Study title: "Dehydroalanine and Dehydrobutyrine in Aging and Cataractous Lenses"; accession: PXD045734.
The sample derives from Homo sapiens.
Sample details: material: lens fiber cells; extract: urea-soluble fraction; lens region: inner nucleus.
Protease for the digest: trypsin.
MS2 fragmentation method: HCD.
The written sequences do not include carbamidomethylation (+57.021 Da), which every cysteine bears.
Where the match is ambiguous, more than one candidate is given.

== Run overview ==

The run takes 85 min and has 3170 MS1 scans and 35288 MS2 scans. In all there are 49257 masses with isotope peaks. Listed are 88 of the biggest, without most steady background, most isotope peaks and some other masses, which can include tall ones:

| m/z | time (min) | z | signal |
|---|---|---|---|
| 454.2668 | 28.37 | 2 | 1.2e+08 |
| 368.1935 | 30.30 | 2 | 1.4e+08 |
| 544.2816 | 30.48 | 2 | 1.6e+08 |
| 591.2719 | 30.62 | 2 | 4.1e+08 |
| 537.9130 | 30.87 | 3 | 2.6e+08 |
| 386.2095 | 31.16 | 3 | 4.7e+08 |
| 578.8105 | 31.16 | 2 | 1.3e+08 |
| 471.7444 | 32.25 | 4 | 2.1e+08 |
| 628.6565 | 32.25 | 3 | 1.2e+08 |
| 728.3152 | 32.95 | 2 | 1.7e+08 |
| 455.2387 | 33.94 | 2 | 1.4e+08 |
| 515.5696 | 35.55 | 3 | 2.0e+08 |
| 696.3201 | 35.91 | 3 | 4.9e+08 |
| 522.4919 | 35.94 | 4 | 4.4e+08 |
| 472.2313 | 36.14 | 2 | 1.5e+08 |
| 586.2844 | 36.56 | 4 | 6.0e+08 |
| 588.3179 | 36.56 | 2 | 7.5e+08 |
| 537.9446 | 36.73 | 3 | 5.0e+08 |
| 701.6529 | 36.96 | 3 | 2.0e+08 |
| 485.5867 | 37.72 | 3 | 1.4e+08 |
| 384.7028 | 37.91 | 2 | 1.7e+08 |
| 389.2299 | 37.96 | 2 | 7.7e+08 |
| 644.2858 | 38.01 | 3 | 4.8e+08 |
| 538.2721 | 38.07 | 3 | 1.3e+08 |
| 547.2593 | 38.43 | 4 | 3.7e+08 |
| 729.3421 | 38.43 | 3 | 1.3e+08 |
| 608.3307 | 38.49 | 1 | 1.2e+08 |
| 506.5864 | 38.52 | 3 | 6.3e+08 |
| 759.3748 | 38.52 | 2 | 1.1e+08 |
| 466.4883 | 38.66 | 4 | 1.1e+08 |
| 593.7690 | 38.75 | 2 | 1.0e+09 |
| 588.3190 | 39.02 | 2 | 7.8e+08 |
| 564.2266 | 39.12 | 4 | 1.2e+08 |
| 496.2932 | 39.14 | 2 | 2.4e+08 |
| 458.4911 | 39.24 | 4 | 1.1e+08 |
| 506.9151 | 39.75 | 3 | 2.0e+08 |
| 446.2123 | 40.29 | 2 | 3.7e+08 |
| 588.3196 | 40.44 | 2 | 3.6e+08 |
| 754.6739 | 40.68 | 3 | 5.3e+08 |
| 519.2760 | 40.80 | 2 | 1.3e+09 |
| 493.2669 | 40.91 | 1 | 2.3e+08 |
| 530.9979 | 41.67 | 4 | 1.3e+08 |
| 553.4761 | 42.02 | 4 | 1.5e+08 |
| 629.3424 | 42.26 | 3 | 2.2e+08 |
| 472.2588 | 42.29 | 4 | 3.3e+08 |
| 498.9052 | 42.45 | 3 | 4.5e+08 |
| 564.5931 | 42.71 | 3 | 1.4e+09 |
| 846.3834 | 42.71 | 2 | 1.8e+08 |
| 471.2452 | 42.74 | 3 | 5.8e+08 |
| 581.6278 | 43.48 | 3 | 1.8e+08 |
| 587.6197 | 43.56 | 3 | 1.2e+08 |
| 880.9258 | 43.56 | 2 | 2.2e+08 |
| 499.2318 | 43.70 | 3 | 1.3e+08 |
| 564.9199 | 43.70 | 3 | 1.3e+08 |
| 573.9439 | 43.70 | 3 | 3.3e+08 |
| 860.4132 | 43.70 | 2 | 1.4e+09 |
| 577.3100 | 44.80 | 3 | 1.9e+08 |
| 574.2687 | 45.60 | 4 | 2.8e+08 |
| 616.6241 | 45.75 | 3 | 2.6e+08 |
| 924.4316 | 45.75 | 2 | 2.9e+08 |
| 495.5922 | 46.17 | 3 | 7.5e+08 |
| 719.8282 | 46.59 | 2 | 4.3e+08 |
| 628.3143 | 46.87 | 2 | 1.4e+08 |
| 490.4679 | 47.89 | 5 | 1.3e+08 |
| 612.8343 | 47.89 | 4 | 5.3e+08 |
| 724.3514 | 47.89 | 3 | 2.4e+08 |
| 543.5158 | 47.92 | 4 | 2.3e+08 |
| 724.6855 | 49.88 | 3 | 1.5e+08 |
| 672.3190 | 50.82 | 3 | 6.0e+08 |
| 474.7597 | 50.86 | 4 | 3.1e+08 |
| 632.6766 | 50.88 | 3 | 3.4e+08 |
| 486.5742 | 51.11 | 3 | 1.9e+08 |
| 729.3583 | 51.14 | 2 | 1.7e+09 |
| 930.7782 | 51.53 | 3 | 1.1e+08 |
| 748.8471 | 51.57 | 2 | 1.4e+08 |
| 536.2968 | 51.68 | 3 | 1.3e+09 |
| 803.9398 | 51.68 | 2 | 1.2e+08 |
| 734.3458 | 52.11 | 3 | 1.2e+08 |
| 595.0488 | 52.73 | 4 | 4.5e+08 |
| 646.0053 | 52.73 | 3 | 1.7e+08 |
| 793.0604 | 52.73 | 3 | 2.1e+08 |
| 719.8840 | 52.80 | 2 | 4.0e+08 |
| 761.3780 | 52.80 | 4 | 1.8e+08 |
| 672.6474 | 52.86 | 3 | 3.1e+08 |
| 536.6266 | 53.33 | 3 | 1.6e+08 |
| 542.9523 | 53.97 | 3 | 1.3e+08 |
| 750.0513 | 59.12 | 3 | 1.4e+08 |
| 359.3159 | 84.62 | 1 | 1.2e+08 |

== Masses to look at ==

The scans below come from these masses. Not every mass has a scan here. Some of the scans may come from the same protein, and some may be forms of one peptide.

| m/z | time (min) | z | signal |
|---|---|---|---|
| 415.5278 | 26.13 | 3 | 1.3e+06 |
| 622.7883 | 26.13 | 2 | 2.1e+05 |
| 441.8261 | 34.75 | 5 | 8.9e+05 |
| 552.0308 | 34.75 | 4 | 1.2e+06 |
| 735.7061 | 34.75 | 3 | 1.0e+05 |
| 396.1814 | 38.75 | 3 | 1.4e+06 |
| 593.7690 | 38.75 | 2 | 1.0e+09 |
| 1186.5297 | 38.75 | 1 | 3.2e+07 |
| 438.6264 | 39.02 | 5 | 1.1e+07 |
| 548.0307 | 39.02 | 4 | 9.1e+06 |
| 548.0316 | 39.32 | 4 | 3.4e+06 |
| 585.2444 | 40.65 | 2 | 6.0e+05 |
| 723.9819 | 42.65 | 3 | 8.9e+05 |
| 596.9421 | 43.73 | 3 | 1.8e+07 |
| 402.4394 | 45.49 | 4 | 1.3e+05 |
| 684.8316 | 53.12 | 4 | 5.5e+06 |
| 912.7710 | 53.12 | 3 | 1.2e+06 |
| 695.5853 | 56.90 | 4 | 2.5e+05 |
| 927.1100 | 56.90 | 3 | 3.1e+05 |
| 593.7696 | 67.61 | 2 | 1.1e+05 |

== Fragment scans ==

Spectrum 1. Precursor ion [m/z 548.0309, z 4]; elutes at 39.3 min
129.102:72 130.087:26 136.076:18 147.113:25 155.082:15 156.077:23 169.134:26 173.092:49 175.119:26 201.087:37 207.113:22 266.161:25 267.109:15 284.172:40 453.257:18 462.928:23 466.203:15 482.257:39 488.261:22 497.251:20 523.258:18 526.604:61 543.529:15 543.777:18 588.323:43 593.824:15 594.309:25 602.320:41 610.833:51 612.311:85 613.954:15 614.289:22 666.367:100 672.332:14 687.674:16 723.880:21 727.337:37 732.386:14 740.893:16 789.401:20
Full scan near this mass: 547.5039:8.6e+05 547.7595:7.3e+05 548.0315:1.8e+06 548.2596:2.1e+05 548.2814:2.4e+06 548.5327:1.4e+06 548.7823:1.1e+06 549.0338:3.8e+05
Matched peaks: 147.113 [y1 +K], 284.172 [y2 +H], 207.113 [y3^2 +E], 612.311 [y5 +AQ], 727.337 [y6 +D], 497.251 [b8^2], 602.320 [b10^2 +PI], 666.367 [b11^2 +K], 488.261 [b12^3 +M], 789.401 [b13^2 +D], 526.604 [b13^3], 129.102 [y1-H2O], 130.087 [y1-NH3], 266.161 [y2-H2O], 523.258 [y4-H2O], 543.529 [parent-H2O^4], 543.777 [parent-NH3^4], 267.109 [internal EH], 466.203 [internal AQEH]
Candidates, best first:
- SDRLMSFRPIKMDAQEHK 90%
Source protein: Beta-crystallin B1 (CRYBB1, P53674)

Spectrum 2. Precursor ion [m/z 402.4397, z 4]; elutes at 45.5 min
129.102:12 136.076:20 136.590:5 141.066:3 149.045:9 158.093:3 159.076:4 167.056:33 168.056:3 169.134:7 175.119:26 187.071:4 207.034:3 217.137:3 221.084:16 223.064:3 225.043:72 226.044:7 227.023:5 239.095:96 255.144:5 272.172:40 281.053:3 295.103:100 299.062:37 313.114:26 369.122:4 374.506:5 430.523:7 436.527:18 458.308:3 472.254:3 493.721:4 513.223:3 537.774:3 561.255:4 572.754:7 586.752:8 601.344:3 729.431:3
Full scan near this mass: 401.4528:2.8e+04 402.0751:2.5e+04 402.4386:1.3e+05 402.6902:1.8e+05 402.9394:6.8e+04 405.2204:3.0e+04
Matched peaks: 175.119 [y1 +R], 272.172 [y2 +P], 136.590 [y2^2], 187.071 [b2 +GE], 493.721 [b8^2], 586.752 [b10^2 +GE], 158.093 [y1-NH3], 255.144 [y2-NH3], 159.076 [a2], 136.076 [imm Y]
Candidates, best first:
- GEMFILEKGEYPR with a potassium ion in place of a proton (+37.956 Da) (unlocalised) 40%
Source protein: Beta-crystallin B1 (CRYBB1, P53674), if the peptide is right

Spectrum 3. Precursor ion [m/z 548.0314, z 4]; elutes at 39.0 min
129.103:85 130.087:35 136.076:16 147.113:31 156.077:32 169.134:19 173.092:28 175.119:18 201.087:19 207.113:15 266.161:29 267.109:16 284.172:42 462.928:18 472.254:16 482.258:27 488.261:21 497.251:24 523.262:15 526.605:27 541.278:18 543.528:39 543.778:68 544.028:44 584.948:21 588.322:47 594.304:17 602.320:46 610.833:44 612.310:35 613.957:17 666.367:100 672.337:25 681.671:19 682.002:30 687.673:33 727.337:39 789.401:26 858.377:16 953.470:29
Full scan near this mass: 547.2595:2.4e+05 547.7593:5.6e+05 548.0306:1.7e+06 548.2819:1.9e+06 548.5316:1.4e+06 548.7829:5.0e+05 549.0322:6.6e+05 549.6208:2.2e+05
Same precursor as scan 1 and at about the same time. Recurring here: scan 1's b12^3, b13^2, b13^3, y1, y2, y3^2, y5 and y6.
Matched peaks: 147.113 [y1 +K], 284.172 [y2 +H], 207.113 [y3^2 +E], 541.278 [y4 +Q], 612.310 [y5 +A], 727.337 [y6 +D], 858.377 [y7 +M], 472.254 [b4], 497.251 [b8^2], 602.320 [b10^2 +PI], 666.367 [b11^2 +K], 488.261 [b12^3 +M], 789.401 [b13^2 +D], 526.605 [b13^3], 953.470 [b16^2 +AQE], 681.671 [b17^3 +H], 129.103 [y1-H2O], 130.087 [y1-NH3], 266.161 [y2-H2O], 523.262 [y4-H2O], 594.304 [y5-H2O], 543.528 [parent-H2O^4], 543.778 [parent-NH3^4], 267.109 [internal EH], 544.028 [parent-NH3^4 M+1], 682.002 [b17^3 M+1]
Candidates, best first:
- SDRLMSFRPIKMDAQEHK 99%
Source protein: Beta-crystallin B1 (CRYBB1, P53674)

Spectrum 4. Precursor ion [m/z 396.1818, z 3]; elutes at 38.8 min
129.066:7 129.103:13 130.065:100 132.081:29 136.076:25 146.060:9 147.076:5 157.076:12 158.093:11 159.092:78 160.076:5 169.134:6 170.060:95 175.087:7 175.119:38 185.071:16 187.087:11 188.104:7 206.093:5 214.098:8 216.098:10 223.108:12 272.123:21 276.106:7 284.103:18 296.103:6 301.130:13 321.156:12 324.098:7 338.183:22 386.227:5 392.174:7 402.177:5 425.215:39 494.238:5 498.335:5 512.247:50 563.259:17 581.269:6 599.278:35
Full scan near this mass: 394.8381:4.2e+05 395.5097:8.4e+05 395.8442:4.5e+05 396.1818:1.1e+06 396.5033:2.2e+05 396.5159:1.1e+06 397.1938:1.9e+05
Matched peaks: 175.119 [y1 +R], 338.183 [y2 +Y], 425.215 [y3 +S], 512.247 [y4 +S], 599.278 [y5 +S], 301.130 [b2 +WN], 402.177 [b3 +T], 158.093 [y1-NH3], 321.156 [y2-NH3], 494.238 [y4-H2O], 581.269 [y5-H2O], 284.103 [b2-NH3], 188.104 [internal NT-CO], 216.098 [internal NT], 136.076 [imm Y], 159.092 [imm W]
Candidates, best first:
- WNTWSSSYR 99%
Source protein: Beta-crystallin B1 (CRYBB1, P53674)

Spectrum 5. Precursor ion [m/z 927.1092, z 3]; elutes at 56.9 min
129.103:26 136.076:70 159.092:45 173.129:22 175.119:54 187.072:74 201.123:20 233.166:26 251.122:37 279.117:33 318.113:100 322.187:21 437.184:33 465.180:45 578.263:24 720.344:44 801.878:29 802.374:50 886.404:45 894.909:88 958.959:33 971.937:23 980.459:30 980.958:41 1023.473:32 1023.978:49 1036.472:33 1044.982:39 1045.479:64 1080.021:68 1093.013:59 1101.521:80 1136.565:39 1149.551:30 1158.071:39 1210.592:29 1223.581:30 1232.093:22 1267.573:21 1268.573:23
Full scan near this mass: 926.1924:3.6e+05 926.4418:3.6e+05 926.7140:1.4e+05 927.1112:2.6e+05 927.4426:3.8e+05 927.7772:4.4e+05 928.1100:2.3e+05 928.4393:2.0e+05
Matched peaks: 175.119 [y1 +R], 886.404 [y7], 720.344 [y11^2], 801.878 [y12^2 +Y], 894.909 [y14^2 +GE], 980.459 [y15^2 +K(carb)], 1044.982 [y16^2 +E], 1101.521 [y17^2 +L], 1158.071 [y18^2 +I], 187.072 [b2 +GE], 318.113 [b3 +M], 465.180 [b4 +F], 578.263 [b5 +I], 971.937 [y15-NH3^2], 1036.472 [y16-NH3^2], 1093.013 [y17-NH3^2], 1149.551 [y18-NH3^2], 802.374 [b7-H2O], 437.184 [a4], 251.122 [internal MF-CO], 279.117 [internal MF], 136.076 [imm Y], 159.092 [imm W], 980.958 [y15^2 M+1], 1045.479 [y16^2 M+1]
Candidates, best first:
- GEMFILEK(carb)GEYPRWNTWSSSYR 90%
Source protein: Beta-crystallin B1 (CRYBB1, P53674)

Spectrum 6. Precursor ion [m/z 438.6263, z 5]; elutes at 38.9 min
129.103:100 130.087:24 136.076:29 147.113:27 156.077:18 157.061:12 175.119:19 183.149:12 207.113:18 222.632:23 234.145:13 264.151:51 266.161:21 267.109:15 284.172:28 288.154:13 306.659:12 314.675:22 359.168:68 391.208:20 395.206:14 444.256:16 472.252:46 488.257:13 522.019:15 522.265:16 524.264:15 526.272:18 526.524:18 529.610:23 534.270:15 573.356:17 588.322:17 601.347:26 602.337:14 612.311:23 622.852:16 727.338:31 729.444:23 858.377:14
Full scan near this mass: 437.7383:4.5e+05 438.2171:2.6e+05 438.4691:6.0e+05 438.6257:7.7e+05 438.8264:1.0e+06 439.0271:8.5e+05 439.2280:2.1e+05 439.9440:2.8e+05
The same neutral mass as scan 1, in a different charge state and at about the same time. Recurring here: that scan's b12^3, y1, y2, y3^2, y5 and y6.
Matched peaks: 147.113 [y1 +K], 284.172 [y2 +H], 207.113 [y3^2 +E], 612.311 [y5 +AQ], 306.659 [y5^2], 727.338 [y6 +D], 858.377 [y7 +M], 529.610 [y13^3], 359.168 [b3 +SDR], 472.252 [b4 +L], 488.257 [b12^3], 129.103 [y1-H2O], 130.087 [y1-NH3], 266.161 [y2-H2O], 395.206 [y3-H2O], 444.256 [a4], 391.208 [internal SFR]
Candidates, best first:
- SDRLMSFRPIKMDAQEHK 99%
Source protein: Beta-crystallin B1 (CRYBB1, P53674)

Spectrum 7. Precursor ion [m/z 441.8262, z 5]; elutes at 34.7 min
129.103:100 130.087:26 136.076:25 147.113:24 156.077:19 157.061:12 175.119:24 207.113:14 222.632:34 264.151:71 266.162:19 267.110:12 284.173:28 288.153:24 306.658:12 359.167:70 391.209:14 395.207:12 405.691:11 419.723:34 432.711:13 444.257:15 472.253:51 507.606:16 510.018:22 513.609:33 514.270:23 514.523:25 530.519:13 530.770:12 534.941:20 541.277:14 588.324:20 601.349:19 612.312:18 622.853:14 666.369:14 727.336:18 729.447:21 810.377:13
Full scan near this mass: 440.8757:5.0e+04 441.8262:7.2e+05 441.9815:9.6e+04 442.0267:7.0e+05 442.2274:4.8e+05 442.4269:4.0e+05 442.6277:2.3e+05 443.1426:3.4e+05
Compared with scan 3, the neutral mass is about 16.00 Da heavier. The peaks in common include scan 3's b4, b11^2, y1, y2, y3^2, y4, y5 and y6.
Matched peaks: 147.113 [y1 +K], 284.173 [y2 +H], 207.113 [y3^2 +E], 541.277 [y4 +Q], 612.312 [y5 +A], 306.658 [y5^2], 727.336 [y6 +D], 534.941 [y13^3], 359.167 [b3 +SDR], 472.253 [b4 +L], 666.369 [b11^2], 129.103 [y1-H2O], 130.087 [y1-NH3], 266.162 [y2-H2O], 395.207 [y3-H2O], 810.377 [y7-CH4SO], 444.257 [a4], 391.209 [internal SFR]
Candidates, best first:
- SDRLMSFRPIKM(ox)DAQEHK 85%
- SDRLM(ox)SFRPIKMDAQEHK 10%
These differ only in where the modification sits.
Source protein: Beta-crystallin B1 (CRYBB1, P53674)

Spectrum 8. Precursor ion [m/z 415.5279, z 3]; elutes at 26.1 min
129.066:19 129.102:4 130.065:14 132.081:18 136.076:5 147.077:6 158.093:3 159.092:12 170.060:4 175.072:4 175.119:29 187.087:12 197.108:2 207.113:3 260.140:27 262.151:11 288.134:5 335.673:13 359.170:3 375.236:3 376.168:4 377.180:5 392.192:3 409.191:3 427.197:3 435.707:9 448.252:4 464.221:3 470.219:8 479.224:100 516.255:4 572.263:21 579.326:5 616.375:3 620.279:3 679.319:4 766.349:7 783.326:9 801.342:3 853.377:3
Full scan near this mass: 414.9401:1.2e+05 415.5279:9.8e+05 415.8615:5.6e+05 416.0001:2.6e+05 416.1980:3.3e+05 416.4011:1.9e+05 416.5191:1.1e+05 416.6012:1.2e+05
Matched peaks: 175.119 [y1 +R], 377.180 [y3 +SD], 392.192 [y6^2 +SYR], 435.707 [y7^2 +S], 479.224 [y8^2 +S], 572.263 [y9^2 +W], 288.134 [b2 +TW], 158.093 [y1-NH3], 359.170 [y3-H2O], 516.255 [y4-NH3], 679.319 [y5-NH3], 766.349 [y6-NH3], 853.377 [y7-NH3], 427.197 [y7-NH3^2], 470.219 [y8-H2O^2], 260.140 [a2], 147.077 [internal SS-CO], 175.072 [internal SS], 136.076 [imm Y], 159.092 [imm W]
Candidates, best first:
- TWSSSYRSDR 99%
Source protein: Beta-crystallin B1 (CRYBB1, P53674)

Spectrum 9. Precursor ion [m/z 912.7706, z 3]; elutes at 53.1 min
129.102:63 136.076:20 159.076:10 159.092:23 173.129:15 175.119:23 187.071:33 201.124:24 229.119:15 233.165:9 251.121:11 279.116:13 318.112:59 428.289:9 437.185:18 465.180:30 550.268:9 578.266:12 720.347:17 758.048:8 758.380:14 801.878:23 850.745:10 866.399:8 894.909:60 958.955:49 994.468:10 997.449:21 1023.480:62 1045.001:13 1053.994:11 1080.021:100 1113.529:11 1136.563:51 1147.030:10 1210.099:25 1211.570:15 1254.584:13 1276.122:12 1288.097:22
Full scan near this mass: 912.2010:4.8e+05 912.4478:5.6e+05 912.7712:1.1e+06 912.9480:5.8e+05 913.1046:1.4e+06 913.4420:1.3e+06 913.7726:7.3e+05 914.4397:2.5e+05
Compared with scan 5, the neutral mass is about 43.02 Da lighter. Shared peaks include scan 5's b2, b3, b4, b5, y1, y11^2, y12^2 and y14^2. Moved by the same mass, divided by the ion's charge: scan 5's y15^2 to 958.955, y16^2 to 1023.480, y17^2 to 1080.021, y18^2 to 1136.563.
Matched peaks: 175.119 [y1 +R], 720.347 [y11^2], 801.878 [y12^2 +Y], 866.399 [y13^2 +E], 894.909 [y14^2 +G], 958.955 [y15^2 +K], 1023.480 [y16^2 +E], 1080.021 [y17^2 +L], 1136.563 [y18^2 +I], 1210.099 [y19^2 +F], 850.745 [y20^3 +M], 187.071 [b2 +GE], 318.112 [b3 +M], 465.180 [b4 +F], 578.266 [b5 +I], 159.076 [a2], 437.185 [a4], 550.268 [a5], 251.121 [internal MF-CO], 279.116 [internal MF], 136.076 [imm Y], 159.092 [imm W]
Candidates, best first:
- GEMFILEKGEYPRWNTWSSSYR 99%
Source protein: Beta-crystallin B1 (CRYBB1, P53674)

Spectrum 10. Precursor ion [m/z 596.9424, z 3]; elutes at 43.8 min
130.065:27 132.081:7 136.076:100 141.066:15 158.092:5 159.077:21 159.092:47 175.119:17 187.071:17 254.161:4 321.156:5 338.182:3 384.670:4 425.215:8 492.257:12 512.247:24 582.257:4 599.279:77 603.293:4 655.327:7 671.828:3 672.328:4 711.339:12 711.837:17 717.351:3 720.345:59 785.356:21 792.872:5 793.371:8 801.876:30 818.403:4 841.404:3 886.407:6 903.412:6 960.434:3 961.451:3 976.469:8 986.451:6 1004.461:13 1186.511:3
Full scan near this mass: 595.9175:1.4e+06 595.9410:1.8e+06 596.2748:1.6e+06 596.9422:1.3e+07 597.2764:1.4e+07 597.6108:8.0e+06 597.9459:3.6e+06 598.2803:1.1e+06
Relative to scan 4, the neutral mass is about 602.28 Da heavier. Recurring here: that scan's y1, y2, y3, y4 and y5. Shifted by that mass: scan 4's b2 to 903.412 (b7 here), b3 to 1004.461 (b8 here).
Matched peaks: 175.119 [y1 +R], 338.182 [y2 +Y], 425.215 [y3 +S], 512.247 [y4 +S], 599.279 [y5 +S], 785.356 [y6 +W], 886.407 [y7 +T], 720.345 [y11^2], 801.876 [y12^2 +Y], 187.071 [b2 +GE], 603.293 [b5 +YPR], 903.412 [b7 +WN], 1004.461 [b8 +T], 158.092 [y1-NH3], 321.156 [y2-NH3], 582.257 [y5-NH3], 384.670 [y6-NH3^2], 711.339 [y11-H2O^2], 711.837 [y11-NH3^2], 792.872 [y12-H2O^2], 793.371 [y12-NH3^2], 986.451 [b8-H2O], 159.077 [a2], 976.469 [a8], 254.161 [internal PR], 655.327 [internal PRWNT], 136.076 [imm Y], 159.092 [imm W]
Candidates, best first:
- GEYPRWNTWSSSYR 99%
Source protein: Beta-crystallin B1 (CRYBB1, P53674)

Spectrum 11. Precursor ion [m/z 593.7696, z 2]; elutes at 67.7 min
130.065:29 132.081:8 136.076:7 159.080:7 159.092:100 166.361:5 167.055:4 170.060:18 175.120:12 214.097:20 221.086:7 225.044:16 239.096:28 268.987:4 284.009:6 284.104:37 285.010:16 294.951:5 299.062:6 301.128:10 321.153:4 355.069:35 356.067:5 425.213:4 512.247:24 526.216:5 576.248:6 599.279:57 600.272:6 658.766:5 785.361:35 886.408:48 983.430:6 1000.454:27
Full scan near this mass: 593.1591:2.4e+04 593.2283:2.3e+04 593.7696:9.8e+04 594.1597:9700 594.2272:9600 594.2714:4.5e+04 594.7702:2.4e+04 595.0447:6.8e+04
The same neutral mass as scan 4, at another charge, but 29 min later. Shared peaks include that scan's b2, y1, y3, y4 and y5.
Matched peaks: 175.120 [y1 +R], 425.213 [y3 +SY], 512.247 [y4 +S], 599.279 [y5 +S], 785.361 [y6 +W], 886.408 [y7 +T], 1000.454 [y8 +N], 301.128 [b2 +WN], 321.153 [y2-NH3], 983.430 [y8-NH3], 284.104 [b2-NH3], 136.076 [imm Y], 159.092 [imm W]
Candidates, best first:
- WNTWSSSYR 99%
Source protein: Beta-crystallin B1 (CRYBB1, P53674)

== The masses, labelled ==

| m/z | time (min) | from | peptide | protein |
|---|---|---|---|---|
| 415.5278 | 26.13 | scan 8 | TWSSSYRSDR | CRYBB1 |
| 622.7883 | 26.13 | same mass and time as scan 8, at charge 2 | TWSSSYRSDR | CRYBB1 |
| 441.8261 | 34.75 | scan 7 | SDRLMSFRPIKM(ox)DAQEHK (site uncertain) | CRYBB1 |
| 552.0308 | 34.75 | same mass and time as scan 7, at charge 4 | SDRLMSFRPIKM(ox)DAQEHK (site uncertain) | CRYBB1 |
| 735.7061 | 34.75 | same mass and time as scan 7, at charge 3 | SDRLMSFRPIKM(ox)DAQEHK (site uncertain) | CRYBB1 |
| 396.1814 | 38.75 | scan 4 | WNTWSSSYR | CRYBB1 |
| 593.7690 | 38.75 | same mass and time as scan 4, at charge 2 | WNTWSSSYR | CRYBB1 |
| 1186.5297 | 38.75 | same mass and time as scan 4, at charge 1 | WNTWSSSYR | CRYBB1 |
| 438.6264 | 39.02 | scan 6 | SDRLMSFRPIKMDAQEHK | CRYBB1 |
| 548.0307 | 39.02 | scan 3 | SDRLMSFRPIKMDAQEHK | CRYBB1 |
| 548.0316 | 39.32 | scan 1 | SDRLMSFRPIKMDAQEHK | CRYBB1 |
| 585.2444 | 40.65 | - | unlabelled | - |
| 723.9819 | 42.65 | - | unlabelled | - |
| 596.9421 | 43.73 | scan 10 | GEYPRWNTWSSSYR | CRYBB1 |
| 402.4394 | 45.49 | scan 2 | GEMFILEKGEYPR plus a potassium ion in place of a proton (+37.956 Da), site not determined (only a guess) | CRYBB1, if the peptide is right |
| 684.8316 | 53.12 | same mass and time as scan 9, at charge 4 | GEMFILEKGEYPRWNTWSSSYR | CRYBB1 |
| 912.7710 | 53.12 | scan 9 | GEMFILEKGEYPRWNTWSSSYR | CRYBB1 |
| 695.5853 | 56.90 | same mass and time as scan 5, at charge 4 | GEMFILEK(carb)GEYPRWNTWSSSYR | CRYBB1 |
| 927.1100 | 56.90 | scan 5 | GEMFILEK(carb)GEYPRWNTWSSSYR | CRYBB1 |
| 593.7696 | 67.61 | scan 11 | WNTWSSSYR | CRYBB1 |

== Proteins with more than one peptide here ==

- Scans 1, 3, 4, 5, 6, 7, 8, 9, 10 and 11: 5 peptides of Beta-crystallin B1 (CRYBB1, P53674). These scans cover residues 111-150 of its 252 residues. Scan 2 may belong here too.